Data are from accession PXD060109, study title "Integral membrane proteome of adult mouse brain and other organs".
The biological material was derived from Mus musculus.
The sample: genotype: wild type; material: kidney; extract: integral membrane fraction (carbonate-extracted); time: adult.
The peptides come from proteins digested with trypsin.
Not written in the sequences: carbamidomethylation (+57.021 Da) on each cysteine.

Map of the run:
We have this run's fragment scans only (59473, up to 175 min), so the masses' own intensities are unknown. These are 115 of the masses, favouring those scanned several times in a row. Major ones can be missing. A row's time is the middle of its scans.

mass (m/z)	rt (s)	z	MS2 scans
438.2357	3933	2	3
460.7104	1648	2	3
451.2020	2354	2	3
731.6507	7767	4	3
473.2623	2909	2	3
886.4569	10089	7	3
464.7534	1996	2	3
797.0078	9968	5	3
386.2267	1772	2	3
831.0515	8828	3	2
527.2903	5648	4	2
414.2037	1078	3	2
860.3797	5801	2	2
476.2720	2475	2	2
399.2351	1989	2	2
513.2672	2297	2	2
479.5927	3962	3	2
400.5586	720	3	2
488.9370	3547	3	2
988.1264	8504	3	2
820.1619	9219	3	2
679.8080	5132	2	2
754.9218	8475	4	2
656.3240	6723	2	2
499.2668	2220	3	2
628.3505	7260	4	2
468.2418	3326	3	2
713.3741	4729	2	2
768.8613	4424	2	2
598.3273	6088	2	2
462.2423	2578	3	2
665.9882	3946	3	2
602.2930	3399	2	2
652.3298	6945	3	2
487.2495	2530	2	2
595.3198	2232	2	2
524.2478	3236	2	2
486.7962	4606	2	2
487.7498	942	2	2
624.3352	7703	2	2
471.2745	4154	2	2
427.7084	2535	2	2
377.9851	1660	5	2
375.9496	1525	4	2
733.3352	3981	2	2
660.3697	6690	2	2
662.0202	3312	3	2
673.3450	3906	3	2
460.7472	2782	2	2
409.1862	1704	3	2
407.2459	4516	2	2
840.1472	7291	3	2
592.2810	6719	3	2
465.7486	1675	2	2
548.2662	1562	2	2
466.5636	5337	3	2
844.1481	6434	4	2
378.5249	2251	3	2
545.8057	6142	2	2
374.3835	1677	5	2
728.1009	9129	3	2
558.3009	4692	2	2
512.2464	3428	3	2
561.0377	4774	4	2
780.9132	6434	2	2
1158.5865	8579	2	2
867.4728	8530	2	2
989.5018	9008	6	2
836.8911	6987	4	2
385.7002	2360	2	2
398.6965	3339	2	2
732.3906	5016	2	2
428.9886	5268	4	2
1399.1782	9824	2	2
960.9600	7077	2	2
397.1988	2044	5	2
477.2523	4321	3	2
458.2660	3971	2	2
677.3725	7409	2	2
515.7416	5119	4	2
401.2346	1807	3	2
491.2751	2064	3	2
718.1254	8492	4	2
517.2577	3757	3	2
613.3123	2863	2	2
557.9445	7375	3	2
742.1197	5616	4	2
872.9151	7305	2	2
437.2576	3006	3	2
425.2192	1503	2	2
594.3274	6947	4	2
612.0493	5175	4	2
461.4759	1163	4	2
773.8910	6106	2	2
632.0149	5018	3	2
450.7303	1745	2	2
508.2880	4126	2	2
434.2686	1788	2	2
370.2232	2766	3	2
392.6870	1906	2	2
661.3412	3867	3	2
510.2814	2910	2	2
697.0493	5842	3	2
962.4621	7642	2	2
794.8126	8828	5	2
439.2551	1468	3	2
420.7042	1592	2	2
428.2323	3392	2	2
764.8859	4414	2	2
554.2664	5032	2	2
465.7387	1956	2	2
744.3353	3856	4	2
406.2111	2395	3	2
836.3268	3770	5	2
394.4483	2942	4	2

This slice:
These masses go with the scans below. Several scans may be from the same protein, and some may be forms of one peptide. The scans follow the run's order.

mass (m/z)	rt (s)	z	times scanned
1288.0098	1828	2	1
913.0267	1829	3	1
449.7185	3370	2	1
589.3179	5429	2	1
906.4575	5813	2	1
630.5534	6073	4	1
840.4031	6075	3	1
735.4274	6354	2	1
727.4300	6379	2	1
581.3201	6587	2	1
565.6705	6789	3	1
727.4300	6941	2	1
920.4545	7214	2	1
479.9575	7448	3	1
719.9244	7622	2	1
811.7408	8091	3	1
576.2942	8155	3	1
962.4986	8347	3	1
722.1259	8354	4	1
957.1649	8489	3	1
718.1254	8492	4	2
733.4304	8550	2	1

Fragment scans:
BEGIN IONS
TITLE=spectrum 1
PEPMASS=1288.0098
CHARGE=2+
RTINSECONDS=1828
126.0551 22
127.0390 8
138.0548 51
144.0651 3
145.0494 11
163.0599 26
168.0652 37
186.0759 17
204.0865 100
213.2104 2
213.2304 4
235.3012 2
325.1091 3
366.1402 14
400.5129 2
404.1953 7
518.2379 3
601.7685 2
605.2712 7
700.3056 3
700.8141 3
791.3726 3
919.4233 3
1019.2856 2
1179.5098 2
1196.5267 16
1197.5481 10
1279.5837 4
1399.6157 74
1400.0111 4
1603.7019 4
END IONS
Fragment assignments: 204.0865: oxonium HexNAc, 1399.6157: Y1, 138.0548: oxonium HexNAc fragment, 168.0652: oxonium HexNAc-2H2O, 186.0759: oxonium HexNAc-H2O, 1196.5267: Y0, 366.1402: oxonium HexHexNAc, 605.2712: y5, 404.1953: y3, 144.0651: oxonium HexNAc fragment, 518.2379: y4, 919.4233: y8, 791.3726: y7, 700.3056: Y1^2
Suggested sequence: YN(HexNAc2Hex6)QSVSNPCK [highly likely, 90%]

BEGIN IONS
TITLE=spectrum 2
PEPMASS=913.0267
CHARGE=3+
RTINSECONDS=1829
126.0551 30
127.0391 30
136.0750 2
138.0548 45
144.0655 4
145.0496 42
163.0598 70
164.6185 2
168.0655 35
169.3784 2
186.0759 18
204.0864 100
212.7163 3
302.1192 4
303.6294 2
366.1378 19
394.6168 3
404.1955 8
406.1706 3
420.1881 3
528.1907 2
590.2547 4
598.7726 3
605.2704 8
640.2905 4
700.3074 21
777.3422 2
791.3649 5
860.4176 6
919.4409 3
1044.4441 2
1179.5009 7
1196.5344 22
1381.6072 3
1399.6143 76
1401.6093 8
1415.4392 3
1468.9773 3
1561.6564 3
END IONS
Fragment assignments: 204.0864: oxonium HexNAc, 1399.6143: Y1, 138.0548: oxonium HexNAc fragment, 168.0655: oxonium HexNAc-2H2O, 1196.5344: Y0, 700.3074: Y1^2, 366.1378: oxonium HexHexNAc, 186.0759: oxonium HexNAc-H2O, 605.2704: y5, 404.1955: y3, 791.3649: y7, 144.0655: oxonium HexNAc fragment, 598.7726: Y0^2, 406.1706: b3, 528.1907: oxonium Hex2HexNAc, 136.0750: imm. Y
Suggested sequence: YN(HexNAc2Hex7)QSVSNPCK [highly likely, 90%]

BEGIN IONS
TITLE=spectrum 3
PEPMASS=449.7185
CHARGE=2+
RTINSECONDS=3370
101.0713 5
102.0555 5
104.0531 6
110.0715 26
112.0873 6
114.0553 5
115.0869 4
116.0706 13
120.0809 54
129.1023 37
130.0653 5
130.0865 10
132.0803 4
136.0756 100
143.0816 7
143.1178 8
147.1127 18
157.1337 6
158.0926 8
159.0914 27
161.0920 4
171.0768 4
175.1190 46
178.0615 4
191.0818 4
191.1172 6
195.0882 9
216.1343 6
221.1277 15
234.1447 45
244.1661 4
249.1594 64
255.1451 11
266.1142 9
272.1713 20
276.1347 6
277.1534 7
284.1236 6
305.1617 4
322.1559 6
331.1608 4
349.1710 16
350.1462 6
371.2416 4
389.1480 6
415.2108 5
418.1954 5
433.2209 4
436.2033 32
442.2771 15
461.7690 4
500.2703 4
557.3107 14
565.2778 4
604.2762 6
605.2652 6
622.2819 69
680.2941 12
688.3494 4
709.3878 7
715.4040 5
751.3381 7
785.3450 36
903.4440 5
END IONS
Fragment assignments: 136.0756: imm. Y, 622.2819: y5, 249.1594: a2, 234.1447: y2, 129.1023: y1-H2O, 785.3450: y6, 436.2033: y4, 159.0914: imm. W, 147.1127: y1, 349.1710: y3, 130.0865: y1-NH3, 277.1534: b2, 350.1462: internal-YW, 322.1559: internal-YW-CO, 216.1343: y2-H2O, 389.1480: internal-WSD, 604.2762: y5-H2O, 418.1954: y4-H2O, 331.1608: y3-H2O
Suggested sequence: IYWSDSK [almost certain, 99%]

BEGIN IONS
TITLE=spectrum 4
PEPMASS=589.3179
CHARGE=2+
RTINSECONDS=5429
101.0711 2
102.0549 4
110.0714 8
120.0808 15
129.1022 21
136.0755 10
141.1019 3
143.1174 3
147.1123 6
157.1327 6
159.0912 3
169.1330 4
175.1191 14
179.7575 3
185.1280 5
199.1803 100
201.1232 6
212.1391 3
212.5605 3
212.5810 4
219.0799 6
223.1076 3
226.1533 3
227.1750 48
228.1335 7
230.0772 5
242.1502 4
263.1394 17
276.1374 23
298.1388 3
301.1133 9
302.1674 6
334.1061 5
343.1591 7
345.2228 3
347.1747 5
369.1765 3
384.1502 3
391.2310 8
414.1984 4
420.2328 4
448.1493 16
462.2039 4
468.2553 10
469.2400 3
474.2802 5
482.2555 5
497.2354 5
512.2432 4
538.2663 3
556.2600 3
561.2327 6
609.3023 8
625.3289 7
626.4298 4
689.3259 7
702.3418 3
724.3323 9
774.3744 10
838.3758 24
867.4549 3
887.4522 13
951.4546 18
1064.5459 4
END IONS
Fragment assignments: 199.1803: a2, 227.1750: b2, 838.3758: y7, 276.1374: internal-M(ox)K, 951.4546: y8, 263.1394: y2, 448.1493: internal-NDAM(ox), 120.0808: imm. F, 774.3744: y7-CH4SO, 724.3323: y6, 301.1133: internal-NDA, 391.2310: y3, 609.3023: y5, 343.1591: internal-IND, 228.1335: internal-IN, 219.0799: internal-AM(ox), 334.1061: internal-DAM(ox), 230.0772: internal-ND, 347.1747: internal-AM(ox)K, 414.1984: internal-INDA, 462.2039: internal-DAM(ox)K, 1064.5459: y9, 538.2663: y4, 226.1533: internal-KP
Suggested sequence: LIINDAM(ox)KPF [almost certain, 99%]

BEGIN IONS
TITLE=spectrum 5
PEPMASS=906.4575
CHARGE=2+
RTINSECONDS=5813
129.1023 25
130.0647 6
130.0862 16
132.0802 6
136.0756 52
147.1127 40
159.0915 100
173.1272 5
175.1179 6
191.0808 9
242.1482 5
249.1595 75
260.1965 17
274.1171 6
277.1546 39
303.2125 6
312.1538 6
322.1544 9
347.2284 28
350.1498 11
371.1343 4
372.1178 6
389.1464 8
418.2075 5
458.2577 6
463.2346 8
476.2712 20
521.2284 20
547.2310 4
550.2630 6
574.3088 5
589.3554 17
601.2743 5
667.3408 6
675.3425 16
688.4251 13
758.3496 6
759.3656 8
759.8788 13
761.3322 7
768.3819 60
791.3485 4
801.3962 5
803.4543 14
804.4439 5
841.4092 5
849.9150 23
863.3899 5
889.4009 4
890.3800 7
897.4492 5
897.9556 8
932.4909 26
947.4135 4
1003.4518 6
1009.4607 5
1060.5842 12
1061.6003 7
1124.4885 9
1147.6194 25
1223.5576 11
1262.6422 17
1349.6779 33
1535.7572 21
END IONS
Relative to scan 3, the neutral mass is about 913.48 Da heavier. Recurring here: scan 3's b2 and y1. Shifted by that mass: that scan's y2 to 1147.6194 (y10 here), y3 to 1262.6422 (y11 here), y4 to 1349.6779 (y12 here), y5 to 1535.7572 (y13 here).
Fragment assignments: 159.0915: imm. W, 249.1595: a2, 768.3819: y13^2, 136.0756: imm. Y, 147.1127: y1, 277.1546: b2, 1349.6779: y12, 347.2284: y3, 932.4909: y8, 129.1023: y1-H2O, 1147.6194: y10, 849.9150: y14^2, 1535.7572: y13, 476.2712: y4, 260.1965: y2, 589.3554: y5, 1262.6422: y11, 675.3425: y12^2, 130.0862: y1-NH3, 803.4543: y7, 688.4251: y6, 1060.5842: y9, 1223.5576: b10, 350.1498: internal-YW, 322.1544: internal-YW-CO, 1124.4885: b9, 897.9556: precursor-H2O^2 iso1, 389.1464: internal-WSD, 463.2346: b3, 274.1171: internal-WS, 550.2630: b4, 458.2577: y4-H2O, 574.3088: y10^2, 897.4492: precursor-H2O^2, 1009.4607: b8, 863.3899: b7-NH3, 371.1343: internal-WSD-H2O
Suggested sequence: IYWSDSKEDVIESIK [almost certain, 99%]

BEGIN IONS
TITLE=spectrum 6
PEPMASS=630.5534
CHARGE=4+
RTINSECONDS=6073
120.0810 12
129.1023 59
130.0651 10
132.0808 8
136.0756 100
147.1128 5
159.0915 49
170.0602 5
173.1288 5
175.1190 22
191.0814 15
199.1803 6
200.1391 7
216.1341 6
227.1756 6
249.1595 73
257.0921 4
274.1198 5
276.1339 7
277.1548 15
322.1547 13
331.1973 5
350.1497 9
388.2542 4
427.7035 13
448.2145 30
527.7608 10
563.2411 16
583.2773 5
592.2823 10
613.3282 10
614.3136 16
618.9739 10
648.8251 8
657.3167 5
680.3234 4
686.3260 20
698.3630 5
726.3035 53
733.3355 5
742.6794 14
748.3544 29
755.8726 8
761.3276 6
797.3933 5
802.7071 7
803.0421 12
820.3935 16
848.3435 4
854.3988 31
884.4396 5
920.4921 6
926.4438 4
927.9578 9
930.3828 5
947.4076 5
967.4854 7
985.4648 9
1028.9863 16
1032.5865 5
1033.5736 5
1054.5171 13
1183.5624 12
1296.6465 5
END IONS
Compared with scan 5, the neutral mass is about 707.28 Da heavier. The peaks in common include that scan's b2. Moved by the same mass: scan 5's y1 to 854.3988 (y7 here), y2 to 967.4854 (y8 here), y3 to 1054.5171 (y9 here), y4 to 1183.5624 (y10 here), y5 to 1296.6465 (y11 here).
Fragment assignments: 136.0756: imm. Y, 249.1595: a2, 726.3035: y6, 159.0915: imm. W, 854.3988: y7, 448.2145: y4, 748.3544: y19^3, 175.1190: y1, 686.3260: y18^3, 563.2411: y5, 1028.9863: y18^2, 820.3935: y14^2, 277.1548: b2, 1054.5171: y9, 322.1547: internal-YW-CO, 427.7035: y7^2, 803.0421: y20^3 iso1, 1183.5624: y10, 527.7608: y9^2, 592.2823: y10^2, 618.9739: y16^3, 985.4648: y17^2, 927.9578: y16^2, 350.1497: internal-YW, 648.8251: y11^2, 755.8726: y13^2, 802.7071: y20^3, 967.4854: y8, 216.1341: internal-SK, 1296.6465: y11, 657.3167: y17^3, 698.3630: y12^2, 884.4396: y15^2, 274.1198: internal-WS, 583.2773: y10-H2O^2
Suggested sequence: IYWSDSKEDVIESIKYDGTDR [almost certain, 99%]

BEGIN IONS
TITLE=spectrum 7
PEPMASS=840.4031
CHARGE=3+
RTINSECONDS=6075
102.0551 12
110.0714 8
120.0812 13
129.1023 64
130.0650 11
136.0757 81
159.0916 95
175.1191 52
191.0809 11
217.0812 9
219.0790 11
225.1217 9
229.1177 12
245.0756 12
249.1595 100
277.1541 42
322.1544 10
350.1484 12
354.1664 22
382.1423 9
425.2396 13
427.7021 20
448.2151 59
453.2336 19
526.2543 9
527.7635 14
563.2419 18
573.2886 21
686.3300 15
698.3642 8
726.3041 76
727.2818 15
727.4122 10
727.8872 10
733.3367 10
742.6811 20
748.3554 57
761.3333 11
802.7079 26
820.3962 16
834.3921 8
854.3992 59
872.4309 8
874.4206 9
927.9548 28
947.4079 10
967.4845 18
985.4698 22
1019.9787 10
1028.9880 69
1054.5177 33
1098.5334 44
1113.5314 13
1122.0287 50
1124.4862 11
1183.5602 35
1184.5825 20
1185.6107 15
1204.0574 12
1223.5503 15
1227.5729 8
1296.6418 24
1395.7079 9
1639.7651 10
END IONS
The same neutral mass as scan 6, in a different charge state and at about the same time. Shared peaks include that scan's y12^2, y14^2, y16^2, y17^2, y18^2, y18^3, y19^3 and y20^3.
Fragment assignments: 249.1595: a2, 159.0916: imm. W, 136.0757: imm. Y, 726.3041: y6, 1028.9880: y18^2, 854.3992: y7, 448.2151: y4, 748.3554: y19^3, 175.1191: y1, 1122.0287: y19^2, 277.1541: b2, 1183.5602: y10, 1054.5177: y9, 927.9548: y16^2, 802.7079: y20^3, 1296.6418: y11, 985.4698: y17^2, 427.7021: y7^2, 563.2419: y5, 967.4845: y8, 820.3962: y14^2, 1223.5503: b10, 686.3300: y18^3, 527.7635: y9^2, 102.0551: imm. E, 245.0756: internal-ED, 350.1484: internal-YW, 1124.4862: b9, 733.3367: b12^2, 322.1544: internal-YW-CO, 1639.7651: y14, 1019.9787: y18-H2O^2, 217.0812: internal-ES, 1395.7079: y12, 834.3921: precursor-H2O^3, 698.3642: y12^2
Suggested sequence: IYWSDSKEDVIESIKYDGTDR [almost certain, 99%]

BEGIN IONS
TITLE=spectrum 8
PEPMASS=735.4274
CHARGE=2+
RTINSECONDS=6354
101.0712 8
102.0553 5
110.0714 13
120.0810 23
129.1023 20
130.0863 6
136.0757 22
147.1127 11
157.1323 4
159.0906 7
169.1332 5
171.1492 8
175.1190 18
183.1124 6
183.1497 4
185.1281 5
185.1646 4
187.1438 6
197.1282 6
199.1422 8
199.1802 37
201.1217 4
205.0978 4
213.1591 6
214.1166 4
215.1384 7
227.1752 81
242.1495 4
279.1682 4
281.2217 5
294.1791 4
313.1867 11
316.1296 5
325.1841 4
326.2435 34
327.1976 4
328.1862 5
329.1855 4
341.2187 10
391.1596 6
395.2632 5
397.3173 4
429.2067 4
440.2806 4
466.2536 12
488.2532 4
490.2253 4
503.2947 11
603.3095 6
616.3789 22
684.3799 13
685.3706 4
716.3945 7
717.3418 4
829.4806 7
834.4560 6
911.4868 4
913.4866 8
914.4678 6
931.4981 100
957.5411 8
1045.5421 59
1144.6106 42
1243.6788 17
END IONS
Fragment assignments: 931.4981: y7, 227.1752: b2, 1045.5421: y8, 1144.6106: y9, 199.1802: a2, 326.2435: b3, 616.3789: y5, 175.1190: y1, 1243.6788: y10, 466.2536: y7^2, 503.2947: y4, 313.1867: internal-VVN, 171.1492: internal-VV-CO, 913.4866: y7-H2O, 101.0712: imm. Q, 199.1422: internal-VV, 159.0906: imm. W, 215.1384: internal-LT, 187.1438: internal-LT-CO, 197.1282: internal-LT-H2O, 914.4678: y7-NH3, 213.1591: internal-LV, 316.1296: internal-PW(diox), 185.1646: internal-LV-CO, 214.1166: internal-VN
Suggested sequence: LLVVNPW(diox)LTQVR [highly likely, 90%]

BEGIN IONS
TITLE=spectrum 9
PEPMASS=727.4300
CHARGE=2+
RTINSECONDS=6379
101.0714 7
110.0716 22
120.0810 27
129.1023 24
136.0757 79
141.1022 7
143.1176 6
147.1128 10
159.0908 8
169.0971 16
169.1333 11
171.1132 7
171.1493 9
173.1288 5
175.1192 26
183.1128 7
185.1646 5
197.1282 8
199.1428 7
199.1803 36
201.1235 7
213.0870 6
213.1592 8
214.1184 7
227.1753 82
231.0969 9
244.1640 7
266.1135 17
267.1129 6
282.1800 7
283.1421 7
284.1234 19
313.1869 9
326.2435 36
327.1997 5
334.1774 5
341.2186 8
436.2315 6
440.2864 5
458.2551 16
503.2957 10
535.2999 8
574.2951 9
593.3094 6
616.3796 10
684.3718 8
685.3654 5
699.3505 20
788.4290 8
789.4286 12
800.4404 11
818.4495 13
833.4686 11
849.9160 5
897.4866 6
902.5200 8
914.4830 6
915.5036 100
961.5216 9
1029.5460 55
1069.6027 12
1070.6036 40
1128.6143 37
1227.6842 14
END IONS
Relative to scan 8, the neutral mass is about 15.99 Da lighter. Recurring here: that scan's b2, b3, y1, y4 and y5. Shifted by that mass, divided by the ion's charge: scan 8's y7 to 915.5036, y7^2 to 458.2551, y8 to 1029.5460, y9 to 1128.6143, y10 to 1227.6842.
Fragment assignments: 915.5036: y7, 227.1753: b2, 1029.5460: y8, 1128.6143: y9, 326.2435: b3, 199.1803: a2, 175.1192: y1, 458.2551: y7^2, 1227.6842: y10, 818.4495: y6, 800.4404: y6-H2O, 503.2957: y4, 616.3796: y5, 171.1493: internal-VV-CO, 313.1869: internal-VVN, 159.0908: imm. W, 213.1592: internal-LV, 101.0714: imm. Q, 199.1428: internal-VV, 214.1184: internal-VN, 897.4866: y7-H2O, 185.1646: internal-LV-CO
Suggested sequence: LLVVNPW(ox)LTQVR [more likely than not, 75%]

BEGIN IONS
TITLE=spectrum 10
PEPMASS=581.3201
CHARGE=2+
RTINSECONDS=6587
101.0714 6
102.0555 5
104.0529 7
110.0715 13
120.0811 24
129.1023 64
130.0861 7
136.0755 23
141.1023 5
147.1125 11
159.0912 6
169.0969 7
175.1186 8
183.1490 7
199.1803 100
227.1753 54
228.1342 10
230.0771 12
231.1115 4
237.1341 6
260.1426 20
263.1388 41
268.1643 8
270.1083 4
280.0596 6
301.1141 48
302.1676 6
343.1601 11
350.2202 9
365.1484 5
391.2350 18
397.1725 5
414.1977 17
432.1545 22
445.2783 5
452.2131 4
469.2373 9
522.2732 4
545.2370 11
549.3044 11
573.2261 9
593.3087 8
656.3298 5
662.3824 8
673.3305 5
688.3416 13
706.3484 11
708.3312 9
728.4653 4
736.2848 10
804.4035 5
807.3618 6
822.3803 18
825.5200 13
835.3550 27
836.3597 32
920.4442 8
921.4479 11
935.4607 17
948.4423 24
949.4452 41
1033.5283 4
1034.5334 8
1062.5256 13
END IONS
Against scan 4, this peptide measures about 16.00 Da lighter. The peaks in common include scan 4's b2, y2 and y3. Moved by the same mass: scan 4's y4 to 522.2732, y5 to 593.3087, y6 to 708.3312, y7 to 822.3803, y8 to 935.4607.
Fragment assignments: 199.1803: a2, 227.1753: b2, 301.1141: internal-NDA, 263.1388: y2, 120.0811: imm. F, 432.1545: internal-NDAM, 822.3803: y7, 391.2350: y3, 414.1977: internal-INDA, 935.4607: y8, 343.1601: internal-IND, 708.3312: y6, 593.3087: y5, 104.0529: imm. M, 522.2732: y4
Suggested sequence: LIINDAMKPF [almost certain, 99%]

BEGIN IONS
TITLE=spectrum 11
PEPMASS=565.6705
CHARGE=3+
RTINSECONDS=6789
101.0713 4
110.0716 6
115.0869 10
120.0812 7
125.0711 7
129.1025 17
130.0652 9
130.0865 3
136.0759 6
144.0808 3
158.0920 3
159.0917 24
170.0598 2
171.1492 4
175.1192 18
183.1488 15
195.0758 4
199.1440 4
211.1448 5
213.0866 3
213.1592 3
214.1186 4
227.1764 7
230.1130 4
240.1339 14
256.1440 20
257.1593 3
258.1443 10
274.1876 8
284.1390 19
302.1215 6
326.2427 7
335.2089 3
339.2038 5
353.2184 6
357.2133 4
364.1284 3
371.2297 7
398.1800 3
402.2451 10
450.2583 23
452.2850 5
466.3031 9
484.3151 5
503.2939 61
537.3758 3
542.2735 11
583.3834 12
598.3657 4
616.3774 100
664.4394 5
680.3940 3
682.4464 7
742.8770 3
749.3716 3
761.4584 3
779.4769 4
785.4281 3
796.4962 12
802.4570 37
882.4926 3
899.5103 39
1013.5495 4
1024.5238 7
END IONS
Compared with scan 8, the neutral mass is about 225.15 Da heavier. Shared peaks include that scan's y1, y4 and y5.
Fragment assignments: 616.3774: y5, 503.2939: y4, 899.5103: y7, 802.4570: y6, 159.0917: imm. W, 450.2583: y7^2, 256.1440: internal-PW-CO, 284.1390: internal-PW, 175.1192: y1, 240.1339: b2-H2O, 796.4962: b7, 583.3834: b5, 258.1443: b2, 402.2451: y3, 466.3031: b4-H2O, 274.1876: y2, 227.1764: internal-LL, 682.4464: b6, 326.2427: internal-LLV, 371.2297: b3, 353.2184: b3-H2O, 484.3151: b4, 664.4394: b6-H2O, 230.1130: internal-TQ, 214.1186: internal-VN, 598.3657: y5-H2O, 101.0713: imm. Q, 1013.5495: y8, 171.1492: internal-VV-CO, 199.1440: internal-VV, 257.1593: y2-NH3, 158.0920: y1-NH3, 785.4281: y6-NH3, 213.1592: internal-LV, 398.1800: internal-NPW, 882.4926: y7-NH3
Suggested sequence: EKLLVVNPWLTQVR [almost certain, 99%]

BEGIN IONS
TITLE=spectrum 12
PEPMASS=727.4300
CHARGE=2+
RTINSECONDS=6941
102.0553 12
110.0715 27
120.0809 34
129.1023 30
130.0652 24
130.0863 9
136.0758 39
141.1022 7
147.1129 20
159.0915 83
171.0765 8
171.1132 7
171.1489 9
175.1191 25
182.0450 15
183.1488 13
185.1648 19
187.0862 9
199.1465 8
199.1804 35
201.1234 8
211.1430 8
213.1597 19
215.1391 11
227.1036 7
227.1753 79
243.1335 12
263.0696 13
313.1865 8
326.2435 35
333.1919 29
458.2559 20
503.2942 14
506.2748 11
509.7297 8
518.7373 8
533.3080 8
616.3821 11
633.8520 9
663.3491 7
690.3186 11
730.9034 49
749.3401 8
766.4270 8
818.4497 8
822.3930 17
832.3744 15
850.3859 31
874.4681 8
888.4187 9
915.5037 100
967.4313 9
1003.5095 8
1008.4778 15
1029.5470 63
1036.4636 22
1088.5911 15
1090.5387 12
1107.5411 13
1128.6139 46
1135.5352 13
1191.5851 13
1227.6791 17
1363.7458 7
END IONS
Relative to scan 8, the neutral mass is about 15.99 Da lighter. Shared peaks include that scan's b2, b3, y1, y4 and y5. Moved by the same mass, divided by the ion's charge: that scan's y7 to 915.5037, y7^2 to 458.2559, y8 to 1029.5470, y9 to 1128.6139, y10 to 1227.6791.
Fragment assignments: 915.5037: y7, 159.0915: imm. W, 227.1753: b2, 1029.5470: y8, 1128.6139: y9, 326.2435: b3, 199.1804: a2, 175.1191: y1, 458.2559: y7^2, 213.1597: internal-LV, 185.1648: internal-LV-CO, 1227.6791: y10, 503.2942: y4, 506.2748: y8-H2O^2, 616.3821: y5, 215.1391: internal-LT, 313.1865: internal-VVN, 818.4497: y6
Suggested sequence: LLVVNPW(ox)LTQVR [more likely than not, 70%]

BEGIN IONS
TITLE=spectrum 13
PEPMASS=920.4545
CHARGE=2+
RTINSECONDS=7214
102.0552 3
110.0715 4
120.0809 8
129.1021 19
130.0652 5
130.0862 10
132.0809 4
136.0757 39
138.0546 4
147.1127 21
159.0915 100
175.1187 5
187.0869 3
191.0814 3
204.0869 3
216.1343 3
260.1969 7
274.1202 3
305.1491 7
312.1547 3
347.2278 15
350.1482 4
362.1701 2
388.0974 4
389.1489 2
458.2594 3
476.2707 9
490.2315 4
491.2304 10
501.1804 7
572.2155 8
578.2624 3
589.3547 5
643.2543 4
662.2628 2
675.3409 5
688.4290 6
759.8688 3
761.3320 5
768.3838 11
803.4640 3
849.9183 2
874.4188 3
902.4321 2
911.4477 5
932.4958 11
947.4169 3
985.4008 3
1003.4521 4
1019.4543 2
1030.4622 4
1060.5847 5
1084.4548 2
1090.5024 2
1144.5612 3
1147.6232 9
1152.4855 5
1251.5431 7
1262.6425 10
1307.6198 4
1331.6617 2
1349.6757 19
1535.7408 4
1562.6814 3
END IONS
Against scan 5, this peptide measures about 27.99 Da heavier. The peaks in common include that scan's y9, y10, y11, y12, y12^2, y13, y13^2 and y14^2. Moved by the same mass: that scan's b2 to 305.1491, b3 to 491.2304, b4 to 578.2624, b9 to 1152.4855, b10 to 1251.5431.
Fragment assignments: 159.0915: imm. W, 136.0757: imm. Y, 147.1127: y1, 129.1021: y1-H2O, 1349.6757: y12, 347.2278: y3, 768.3838: y13^2, 932.4958: y8, 491.2304: b3, 130.0862: y1-NH3, 1262.6425: y11, 476.2707: y4, 1147.6232: y10, 260.1969: y2, 305.1491: b2, 1251.5431: b10, 688.4290: y6, 1152.4855: b9, 675.3409: y12^2, 589.3547: y5, 911.4477: precursor-H2O^2, 1060.5847: y9, 1535.7408: y13, 350.1482: internal-YW, 803.4640: y7, 759.8688: y13-NH3^2, 274.1202: internal-WS, 578.2624: b4, 102.0552: imm. E, 216.1343: internal-SK, 458.2594: y4-H2O, 1562.6814: b13-H2O, 849.9183: y14^2, 1331.6617: y12-H2O, 1019.4543: b8-H2O
Suggested sequence: (fo)-IYWSDSKEDVIESIK [highly likely, 90%]

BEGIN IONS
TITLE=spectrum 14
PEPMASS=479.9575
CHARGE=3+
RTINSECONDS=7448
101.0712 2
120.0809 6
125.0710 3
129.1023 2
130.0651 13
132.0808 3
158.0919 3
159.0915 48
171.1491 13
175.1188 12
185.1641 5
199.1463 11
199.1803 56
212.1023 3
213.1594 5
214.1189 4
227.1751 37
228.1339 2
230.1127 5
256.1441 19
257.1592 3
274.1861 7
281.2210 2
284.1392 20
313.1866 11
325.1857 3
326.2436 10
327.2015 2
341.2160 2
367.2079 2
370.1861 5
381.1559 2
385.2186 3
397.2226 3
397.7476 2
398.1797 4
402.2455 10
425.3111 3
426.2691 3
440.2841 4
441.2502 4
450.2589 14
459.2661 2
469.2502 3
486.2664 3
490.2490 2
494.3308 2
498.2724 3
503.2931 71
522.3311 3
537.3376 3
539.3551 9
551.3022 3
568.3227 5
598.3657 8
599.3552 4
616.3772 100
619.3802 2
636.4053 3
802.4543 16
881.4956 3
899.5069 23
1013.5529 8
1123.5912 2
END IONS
Relative to scan 8, this peptide measures about 31.99 Da lighter. The peaks in common include that scan's b2, b3, y1, y4 and y5. Shifted by that mass, divided by the ion's charge: scan 8's y7 to 899.5069, y7^2 to 450.2589, y8 to 1013.5529.
Fragment assignments: 616.3772: y5, 503.2931: y4, 199.1803: a2, 159.0915: imm. W, 227.1751: b2, 899.5069: y7, 284.1392: internal-PW, 256.1441: internal-PW-CO, 802.4543: y6, 450.2589: y7^2, 175.1188: y1, 313.1866: internal-VVN, 326.2436: b3, 402.2455: y3, 539.3551: b5, 1013.5529: y8, 598.3657: y5-H2O, 274.1861: y2, 230.1127: internal-TQ, 213.1594: internal-LV, 185.1641: internal-LV-CO, 214.1189: internal-VN, 441.2502: y7-H2O^2, 398.1797: internal-NPW, 599.3552: y5-NH3, 636.4053: b6, 881.4956: y7-H2O, 486.2664: y4-NH3, 522.3311: b5-NH3, 426.2691: internal-LVVN, 397.2226: internal-PWL, 212.1023: internal-NP, 385.2186: y3-NH3, 158.0919: y1-NH3, 425.3111: b4, 257.1592: y2-NH3, 498.2724: y8-H2O^2, 101.0712: imm. Q, 619.3802: b6-NH3, 228.1339: internal-QV
Suggested sequence: LLVVNPWLTQVR [almost certain, 99%]

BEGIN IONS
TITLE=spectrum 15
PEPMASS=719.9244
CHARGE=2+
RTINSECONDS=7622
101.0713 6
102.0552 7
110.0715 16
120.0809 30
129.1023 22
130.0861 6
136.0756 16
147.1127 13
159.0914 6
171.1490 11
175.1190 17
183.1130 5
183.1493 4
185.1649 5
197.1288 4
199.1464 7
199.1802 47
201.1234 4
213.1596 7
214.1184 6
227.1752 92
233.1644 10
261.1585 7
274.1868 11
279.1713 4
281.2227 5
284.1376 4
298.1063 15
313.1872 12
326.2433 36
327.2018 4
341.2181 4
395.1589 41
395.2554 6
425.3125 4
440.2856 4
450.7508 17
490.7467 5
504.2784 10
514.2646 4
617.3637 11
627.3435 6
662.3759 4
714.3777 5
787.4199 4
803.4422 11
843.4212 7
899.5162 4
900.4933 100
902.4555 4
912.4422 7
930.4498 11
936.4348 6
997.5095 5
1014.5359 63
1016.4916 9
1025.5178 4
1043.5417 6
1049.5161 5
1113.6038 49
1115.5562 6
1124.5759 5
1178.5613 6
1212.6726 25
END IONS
Against scan 14, this peptide measures about 0.98 Da heavier. Shared peaks include that scan's b2, b3, b4, y1 and y2. Shifted by that mass, divided by the ion's charge: that scan's y4 to 504.2784, y5 to 617.3637, y6 to 803.4422, y7 to 900.4933, y7^2 to 450.7508.
Fragment assignments: 900.4933: y7, 227.1752: b2, 1014.5359: y8, 1113.6038: y9, 199.1802: a2, 326.2433: b3, 1212.6726: y10, 175.1190: y1, 450.7508: y7^2, 313.1872: internal-VVN, 274.1868: y2, 803.4422: y6, 617.3637: y5, 504.2784: y4, 213.1596: internal-LV, 214.1184: internal-VN, 159.0914: imm. W, 185.1649: internal-LV-CO, 997.5095: y8-NH3, 284.1376: internal-PW, 425.3125: b4
Suggested sequence: LLVVNPWLTQ(deam)VR [almost certain, 98%]

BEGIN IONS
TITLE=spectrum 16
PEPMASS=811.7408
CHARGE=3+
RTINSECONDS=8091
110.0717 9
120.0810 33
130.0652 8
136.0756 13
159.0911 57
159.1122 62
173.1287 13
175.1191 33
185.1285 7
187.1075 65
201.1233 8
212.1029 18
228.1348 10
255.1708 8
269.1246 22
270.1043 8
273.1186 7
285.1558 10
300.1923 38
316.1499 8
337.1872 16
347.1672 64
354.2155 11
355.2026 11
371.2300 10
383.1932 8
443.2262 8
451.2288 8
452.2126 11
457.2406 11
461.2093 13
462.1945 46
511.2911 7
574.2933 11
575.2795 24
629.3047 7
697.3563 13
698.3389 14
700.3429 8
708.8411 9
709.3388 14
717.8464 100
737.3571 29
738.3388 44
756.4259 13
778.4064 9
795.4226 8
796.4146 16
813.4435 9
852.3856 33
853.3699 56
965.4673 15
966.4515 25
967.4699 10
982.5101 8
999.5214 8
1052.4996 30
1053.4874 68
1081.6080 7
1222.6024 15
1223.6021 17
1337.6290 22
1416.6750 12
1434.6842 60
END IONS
Fragment assignments: 717.8464: y13^2, 1053.4874: y9, 187.1075: b2, 347.1672: y3, 159.1122: a2, 1434.6842: y13, 159.0911: imm. W, 853.3699: y7, 462.1945: y4, 738.3388: y6, 300.1923: b3, 175.1191: y1, 966.4515: y8, 575.2795: y5, 1337.6290: y12, 269.1246: internal-PNG, 212.1029: internal-PN, 1223.6021: y11, 796.4146: b9-NH3, 709.3388: y13-NH3^2, 136.0756: imm. Y, 173.1287: internal-LS-CO, 756.4259: b8, 1416.6750: y13-H2O, 228.1348: internal-NL, 371.2300: b4, 285.1558: internal-NLG, 708.8411: y13-H2O^2, 813.4435: b9, 316.1499: internal-SID, 201.1233: internal-LS, 999.5214: b10, 511.2911: b6-H2O, 185.1285: internal-LA, 273.1186: y2-NH3
Suggested sequence: SVLASANLGWPNGLSIDYLN(deam)GDR [highly likely, 90%]

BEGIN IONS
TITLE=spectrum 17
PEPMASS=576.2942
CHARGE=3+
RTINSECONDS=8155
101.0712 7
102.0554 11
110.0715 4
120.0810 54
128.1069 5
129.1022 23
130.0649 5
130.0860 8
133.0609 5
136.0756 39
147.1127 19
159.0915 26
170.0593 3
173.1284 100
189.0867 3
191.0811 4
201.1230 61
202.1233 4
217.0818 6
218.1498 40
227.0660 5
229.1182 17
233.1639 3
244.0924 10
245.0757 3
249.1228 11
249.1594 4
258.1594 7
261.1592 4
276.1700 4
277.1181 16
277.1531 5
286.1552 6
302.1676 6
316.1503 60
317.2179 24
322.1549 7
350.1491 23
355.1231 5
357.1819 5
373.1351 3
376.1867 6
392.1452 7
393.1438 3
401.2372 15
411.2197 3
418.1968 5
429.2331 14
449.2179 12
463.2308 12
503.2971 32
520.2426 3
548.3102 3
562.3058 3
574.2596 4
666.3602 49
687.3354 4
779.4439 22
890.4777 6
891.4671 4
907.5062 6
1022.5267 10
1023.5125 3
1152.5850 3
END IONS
Fragment assignments: 173.1284: a2, 201.1230: b2, 316.1503: b3, 120.0810: imm. F, 666.3602: y5, 218.1498: y2, 136.0756: imm. Y, 503.2971: y4, 159.0915: imm. W, 317.2179: y3, 129.1022: y1-H2O, 350.1491: internal-YW, 779.4439: y6, 147.1127: y1, 229.1182: internal-LD, 277.1181: internal-FE, 401.2372: a4, 429.2331: b4, 449.2179: internal-YWV, 463.2308: internal-LYW, 249.1228: internal-FE-CO, 102.0554: imm. E, 1022.5267: y8, 244.0924: internal-DQ, 130.0860: y1-NH3, 392.1452: internal-FED, 322.1549: internal-YW-CO, 101.0712: imm. Q, 258.1594: internal-WV-CO, 376.1867: internal-DIF, 890.4777: y7-NH3, 217.0818: internal-ED-CO, 286.1552: internal-WV, 907.5062: y7, 355.1231: internal-EDQ-H2O, 227.0660: internal-ED-H2O, 277.1531: internal-LY, 261.1592: internal-IF, 249.1594: internal-LY-CO, 687.3354: b6-H2O, 562.3058: internal-LYWV, 233.1639: internal-IF-CO, 411.2197: b4-H2O, 373.1351: internal-EDQ, 245.0757: internal-ED, 520.2426: internal-DQLY
Suggested sequence: SLDIFEDQLYWVAK [almost certain, 99%]

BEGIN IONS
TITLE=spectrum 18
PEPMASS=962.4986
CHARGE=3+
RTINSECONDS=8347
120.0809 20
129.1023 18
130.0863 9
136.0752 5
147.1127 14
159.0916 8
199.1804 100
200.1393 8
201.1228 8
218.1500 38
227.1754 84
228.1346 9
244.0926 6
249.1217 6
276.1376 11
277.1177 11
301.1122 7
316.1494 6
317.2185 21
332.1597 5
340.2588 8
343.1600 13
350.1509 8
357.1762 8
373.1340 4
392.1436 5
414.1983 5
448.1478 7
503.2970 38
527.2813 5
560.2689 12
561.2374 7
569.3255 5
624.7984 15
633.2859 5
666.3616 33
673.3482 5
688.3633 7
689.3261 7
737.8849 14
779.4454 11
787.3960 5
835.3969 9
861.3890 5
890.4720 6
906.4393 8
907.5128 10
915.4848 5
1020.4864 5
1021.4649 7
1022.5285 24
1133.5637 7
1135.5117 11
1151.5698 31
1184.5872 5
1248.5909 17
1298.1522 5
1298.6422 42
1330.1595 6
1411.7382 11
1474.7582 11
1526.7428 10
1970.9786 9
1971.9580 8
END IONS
Against scan 17, the neutral mass is about 1158.61 Da heavier. Shared peaks include that scan's y1, y2, y3, y4, y5, y6 and y8. Shifted by that mass: scan 17's b3 to 1474.7582 (b13 here).
Fragment assignments: 199.1804: a2, 227.1754: b2, 1298.6422: y10, 503.2970: y4, 218.1500: y2, 666.3616: y5, 1151.5698: y9, 1022.5285: y8, 317.2185: y3, 120.0809: imm. F, 129.1023: y1-H2O, 147.1127: y1, 737.8849: b13^2, 343.1600: internal-IND, 560.2689: internal-PFSLD, 277.1177: internal-FE, 779.4454: y6, 276.1376: internal-M(ox)K, 1474.7582: b13, 1526.7428: y12, 1970.9786: y16, 228.1346: internal-IN, 130.0863: y1-NH3, 350.1509: internal-YW, 357.1762: internal-DQL, 340.2588: b3, 159.0916: imm. W, 200.1393: y2-H2O, 201.1228: y2-NH3, 301.1122: internal-NDA, 448.1478: internal-NDAM(ox), 1133.5637: y9-H2O, 890.4720: y7-NH3, 244.0926: internal-DQ, 316.1494: internal-SLD, 1330.1595: y22^2, 249.1217: internal-FE-CO, 787.3960: b7, 569.3255: b5, 392.1436: internal-FED, 414.1983: internal-INDA, 1298.1522: y22-CH4SO^2, 332.1597: internal-PFS, 136.0752: imm. Y, 373.1340: internal-EDQ
Suggested sequence: LIINDAM(ox)KPFSLDIFEDQLYWVAK [almost certain, 99%]

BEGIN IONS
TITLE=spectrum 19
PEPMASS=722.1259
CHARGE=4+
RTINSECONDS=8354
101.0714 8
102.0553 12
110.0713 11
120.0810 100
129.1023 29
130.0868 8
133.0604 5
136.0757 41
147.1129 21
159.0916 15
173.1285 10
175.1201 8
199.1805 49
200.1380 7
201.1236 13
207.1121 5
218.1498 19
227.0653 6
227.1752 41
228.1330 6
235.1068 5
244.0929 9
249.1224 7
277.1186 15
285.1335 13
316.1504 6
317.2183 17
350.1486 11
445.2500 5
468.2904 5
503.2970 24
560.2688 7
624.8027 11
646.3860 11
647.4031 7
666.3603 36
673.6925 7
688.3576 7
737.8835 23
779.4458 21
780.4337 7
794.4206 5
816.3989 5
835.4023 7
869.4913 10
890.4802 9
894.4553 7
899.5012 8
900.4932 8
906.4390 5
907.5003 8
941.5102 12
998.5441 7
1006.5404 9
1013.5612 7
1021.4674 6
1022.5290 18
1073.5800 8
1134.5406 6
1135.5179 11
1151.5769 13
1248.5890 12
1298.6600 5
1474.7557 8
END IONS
Same neutral mass as scan 18, at another charge and at about the same time. The peaks in common include scan 18's y1, y2, y3, y4, y5, y6, y8 and y9.
Fragment assignments: 120.0810: imm. F, 199.1805: a2, 136.0757: imm. Y, 227.1752: b2, 666.3603: y5, 129.1023: y1-H2O, 503.2970: y4, 737.8835: b13^2, 779.4458: y6, 147.1129: y1, 218.1498: y2, 1022.5290: y8, 317.2183: y3, 159.0916: imm. W, 277.1186: internal-FE, 201.1236: y2-NH3, 1151.5769: y9, 102.0553: imm. E, 350.1486: internal-YW, 890.4802: y7-NH3, 244.0929: internal-DQ, 1474.7557: b13, 130.0868: y1-NH3, 907.5003: y7, 101.0714: imm. Q, 560.2688: internal-PFSLD, 249.1224: internal-FE-CO, 200.1380: y2-H2O, 228.1330: internal-IN, 1134.5406: y9-NH3, 316.1504: internal-SLD, 207.1121: internal-FS-CO, 235.1068: internal-FS, 794.4206: b14^2
Suggested sequence: LIINDAM(ox)KPFSLDIFEDQLYWVAK [almost certain, 99%]

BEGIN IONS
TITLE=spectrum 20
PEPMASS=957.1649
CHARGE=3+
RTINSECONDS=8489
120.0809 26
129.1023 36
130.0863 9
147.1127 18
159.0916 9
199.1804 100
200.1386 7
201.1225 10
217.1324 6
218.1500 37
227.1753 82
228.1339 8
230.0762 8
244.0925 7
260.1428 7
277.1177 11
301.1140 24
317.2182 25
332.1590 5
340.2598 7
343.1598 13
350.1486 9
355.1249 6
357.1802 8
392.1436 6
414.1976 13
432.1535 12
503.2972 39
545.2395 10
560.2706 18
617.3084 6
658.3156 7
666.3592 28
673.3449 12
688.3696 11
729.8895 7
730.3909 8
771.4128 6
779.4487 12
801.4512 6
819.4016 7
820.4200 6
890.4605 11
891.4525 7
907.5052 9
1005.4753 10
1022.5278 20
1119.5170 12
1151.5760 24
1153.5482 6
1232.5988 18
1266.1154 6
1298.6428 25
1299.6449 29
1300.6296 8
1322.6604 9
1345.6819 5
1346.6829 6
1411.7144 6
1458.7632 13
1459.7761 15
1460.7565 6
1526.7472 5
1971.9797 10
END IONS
Relative to scan 18, the neutral mass is about 16.00 Da lighter. Recurring here: scan 18's y3, y4, y5, y6, y8, y9, y10 and y12. Shifted by that mass, divided by the ion's charge: that scan's b7 to 771.4128, b13 to 1458.7632, b13^2 to 729.8895.
Fragment assignments: 199.1804: a2, 227.1753: b2, 503.2972: y4, 218.1500: y2, 129.1023: y1-H2O, 1299.6449: y10 iso1, 666.3592: y5, 120.0809: imm. F, 317.2182: y3, 1298.6428: y10, 301.1140: internal-NDA, 1151.5760: y9, 1022.5278: y8, 560.2706: internal-PFSLD, 147.1127: y1, 1459.7761: b13 iso1, 414.1976: internal-INDA, 343.1598: internal-IND, 1458.7632: b13, 432.1535: internal-NDAM, 779.4487: y6, 277.1177: internal-FE, 201.1225: y2-NH3, 350.1486: internal-YW, 907.5052: y7, 159.0916: imm. W, 130.0863: y1-NH3, 228.1339: internal-IN, 730.3909: b13^2 iso1, 230.0762: internal-ND, 200.1386: y2-H2O, 729.8895: b13^2, 244.0925: internal-DQ, 340.2598: b3, 260.1428: internal-MK, 820.4200: y13^2, 771.4128: b7, 1411.7144: y11, 392.1436: internal-FED, 1526.7472: y12, 332.1590: internal-PFS
Suggested sequence: LIINDAMKPFSLDIFEDQLYWVAK [almost certain, 99%]

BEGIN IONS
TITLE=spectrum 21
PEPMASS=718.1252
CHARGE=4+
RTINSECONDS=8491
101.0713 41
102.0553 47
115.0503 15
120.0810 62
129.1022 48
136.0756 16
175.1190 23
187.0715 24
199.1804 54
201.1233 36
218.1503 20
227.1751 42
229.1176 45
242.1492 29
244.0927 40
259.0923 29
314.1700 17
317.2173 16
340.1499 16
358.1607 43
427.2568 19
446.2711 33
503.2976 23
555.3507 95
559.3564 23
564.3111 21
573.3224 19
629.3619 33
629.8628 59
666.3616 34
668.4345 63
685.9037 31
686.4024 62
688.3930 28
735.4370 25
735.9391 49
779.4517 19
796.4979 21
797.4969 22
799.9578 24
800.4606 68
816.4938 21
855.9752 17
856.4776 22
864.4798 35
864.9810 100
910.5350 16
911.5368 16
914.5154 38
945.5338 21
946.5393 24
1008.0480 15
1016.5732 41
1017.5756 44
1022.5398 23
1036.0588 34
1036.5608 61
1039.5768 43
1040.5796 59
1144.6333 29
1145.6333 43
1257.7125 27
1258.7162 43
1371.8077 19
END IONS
The same neutral mass as scan 20, in a different charge state and at about the same time. Shared peaks include that scan's b2, y2, y3, y4, y5, y6 and y8.
Fragment assignments: 120.0810: imm. F, 199.1804: a2, 129.1022: y1-H2O, 102.0553: imm. E, 227.1751: b2, 101.0713: imm. Q, 201.1233: y2-NH3, 666.3616: y5, 1022.5398: y8, 503.2976: y4, 218.1503: y2, 779.4517: y6, 317.2173: y3, 136.0756: imm. Y
Suggested sequence: LIINDAMKPFSLDIFEDQLYWVAK [highly likely, 90%]
Probable co-eluting peptide: KLEALLQGGEVEEVILQAEKELSLAR, 4+, precursor 717.15. Ions: 175.1190: y1, 446.2711: y4, 555.3507: b5, 559.3564: y5, 668.4345: b6, 796.4979: b7, 816.4938: y7, 910.5350: b9, 945.5338: y8, 1016.5732: y9, 1039.5768: b10, 1144.6333: y10, 1257.7125: y11

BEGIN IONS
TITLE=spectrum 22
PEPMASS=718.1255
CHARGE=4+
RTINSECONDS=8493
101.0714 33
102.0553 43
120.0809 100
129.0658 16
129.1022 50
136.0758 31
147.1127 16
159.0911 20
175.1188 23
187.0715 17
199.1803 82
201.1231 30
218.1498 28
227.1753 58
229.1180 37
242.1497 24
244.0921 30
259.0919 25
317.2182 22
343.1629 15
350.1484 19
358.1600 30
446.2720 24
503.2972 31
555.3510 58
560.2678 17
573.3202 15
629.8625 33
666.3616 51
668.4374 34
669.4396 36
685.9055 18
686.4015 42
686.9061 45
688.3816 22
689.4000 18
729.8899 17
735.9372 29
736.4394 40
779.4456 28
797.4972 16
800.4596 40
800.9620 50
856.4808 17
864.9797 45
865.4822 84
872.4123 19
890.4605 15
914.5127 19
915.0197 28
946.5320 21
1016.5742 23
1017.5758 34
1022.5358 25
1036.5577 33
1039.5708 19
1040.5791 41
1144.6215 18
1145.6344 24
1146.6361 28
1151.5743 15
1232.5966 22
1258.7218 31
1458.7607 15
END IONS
The same neutral mass as scan 20, in a different charge state and at about the same time. Shared peaks include that scan's y1, y2, y3, y4, y5, y6, y8 and y9.
Fragment assignments: 120.0809: imm. F, 199.1803: a2, 227.1753: b2, 666.3616: y5, 129.1022: y1-H2O, 102.0553: imm. E, 101.0714: imm. Q, 503.2972: y4, 136.0758: imm. Y, 201.1231: y2-NH3, 779.4456: y6, 218.1498: y2, 1022.5358: y8, 317.2182: y3, 159.0911: imm. W, 729.8899: b13^2, 560.2678: internal-PFSLD, 147.1127: y1, 343.1629: internal-IND, 1458.7607: b13, 1151.5743: y9
Suggested sequence: LIINDAMKPFSLDIFEDQLYWVAK [highly likely, 90%]
Probable co-eluting peptide: KLEALLQGGEVEEVILQAEKELSLAR, 4+, precursor 717.15. Ions: 175.1188: y1, 446.2720: y4, 555.3510: b5, 668.4374: b6, 1016.5742: y9, 1039.5708: b10

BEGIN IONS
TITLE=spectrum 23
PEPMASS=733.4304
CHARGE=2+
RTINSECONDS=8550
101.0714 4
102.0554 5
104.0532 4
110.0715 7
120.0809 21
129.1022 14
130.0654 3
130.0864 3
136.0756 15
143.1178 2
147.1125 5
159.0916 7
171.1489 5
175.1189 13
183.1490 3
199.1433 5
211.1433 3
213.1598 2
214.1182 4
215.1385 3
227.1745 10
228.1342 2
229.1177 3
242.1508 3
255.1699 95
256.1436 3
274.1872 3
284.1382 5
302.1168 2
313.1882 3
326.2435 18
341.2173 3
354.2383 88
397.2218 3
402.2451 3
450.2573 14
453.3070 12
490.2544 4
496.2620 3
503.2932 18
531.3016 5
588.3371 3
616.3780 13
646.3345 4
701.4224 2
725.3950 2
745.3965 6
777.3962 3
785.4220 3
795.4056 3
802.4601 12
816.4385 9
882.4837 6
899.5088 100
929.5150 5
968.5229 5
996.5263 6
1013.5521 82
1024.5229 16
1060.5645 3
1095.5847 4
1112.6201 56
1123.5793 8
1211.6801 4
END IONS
Against scan 14, the neutral mass is about 28.00 Da heavier. The peaks in common include that scan's y2, y3, y4, y5, y6, y7, y7^2 and y8. Moved by the same mass: scan 14's b2 to 255.1699, b3 to 354.2383, b4 to 453.3070.
Fragment assignments: 899.5088: y7, 255.1699: b2, 354.2383: b3, 1013.5521: y8, 1112.6201: y9, 326.2435: a3, 503.2932: y4, 450.2573: y7^2, 175.1189: y1, 616.3780: y5, 453.3070: b4, 802.4601: y6, 227.1745: a2, 159.0916: imm. W, 996.5263: y8-NH3, 882.4837: y7-NH3, 199.1433: internal-VV, 284.1382: internal-PW, 171.1489: internal-VV-CO, 214.1182: internal-VN, 1211.6801: y10, 101.0714: imm. Q, 1095.5847: y9-NH3, 274.1872: y2, 215.1385: internal-LT, 256.1436: internal-PW-CO, 397.2218: internal-PWL, 313.1882: internal-VVN, 402.2451: y3, 213.1598: internal-LV, 725.3950: internal-PWLTQV, 228.1342: internal-QV
Suggested sequence: (fo)-LLVVNPWLTQVR [highly likely, 90%]

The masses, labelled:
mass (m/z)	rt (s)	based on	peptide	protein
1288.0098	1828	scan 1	YN(HexNAc2Hex6)QSVSNPCK	Lrp2
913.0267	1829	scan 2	YN(HexNAc2Hex7)QSVSNPCK	Lrp2
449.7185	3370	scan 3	IYWSDSK	Lrp2
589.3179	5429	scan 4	LIINDAM(ox)KPF	Lrp2
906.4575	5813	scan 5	IYWSDSKEDVIESIK	Lrp2
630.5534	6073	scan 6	IYWSDSKEDVIESIKYDGTDR	Lrp2
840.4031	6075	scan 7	IYWSDSKEDVIESIKYDGTDR	Lrp2
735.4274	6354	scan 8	LLVVNPW(diox)LTQVR	Lrp2
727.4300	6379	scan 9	LLVVNPW(ox)LTQVR (uncertain)	Lrp2, if the peptide is right
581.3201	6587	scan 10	LIINDAMKPF	Lrp2
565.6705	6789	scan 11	EKLLVVNPWLTQVR	Lrp2
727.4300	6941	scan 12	LLVVNPW(ox)LTQVR (uncertain)	Lrp2, if the peptide is right
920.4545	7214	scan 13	(fo)-IYWSDSKEDVIESIK	Lrp2
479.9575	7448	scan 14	LLVVNPWLTQVR	Lrp2
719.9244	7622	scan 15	LLVVNPWLTQ(deam)VR	Lrp2
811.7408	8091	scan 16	SVLASANLGWPNGLSIDYLN(deam)GDR	Lrp2
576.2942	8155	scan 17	SLDIFEDQLYWVAK	Lrp2
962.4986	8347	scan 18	LIINDAM(ox)KPFSLDIFEDQLYWVAK	Lrp2
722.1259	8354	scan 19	LIINDAM(ox)KPFSLDIFEDQLYWVAK	Lrp2
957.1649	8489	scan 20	LIINDAMKPFSLDIFEDQLYWVAK	Lrp2
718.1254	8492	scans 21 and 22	LIINDAMKPFSLDIFEDQLYWVAK	Lrp2
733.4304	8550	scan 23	(fo)-LLVVNPWLTQVR	Lrp2

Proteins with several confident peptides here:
- Scans 1, 2, 3, 4, 5, 6, 7, 8, 10, 11, 13, 14, 15, 16, 17, 18, 19, 20, 21, 22 and 23: 10 peptides of Low-density lipoprotein receptor-related protein 2 (Lrp2, A2ARV4). These scans cover residues 4223-4266, 4268-4291, 4308-4321 and 4328-4337 of its 4660 residues. Scans 9 and 12 may belong here too.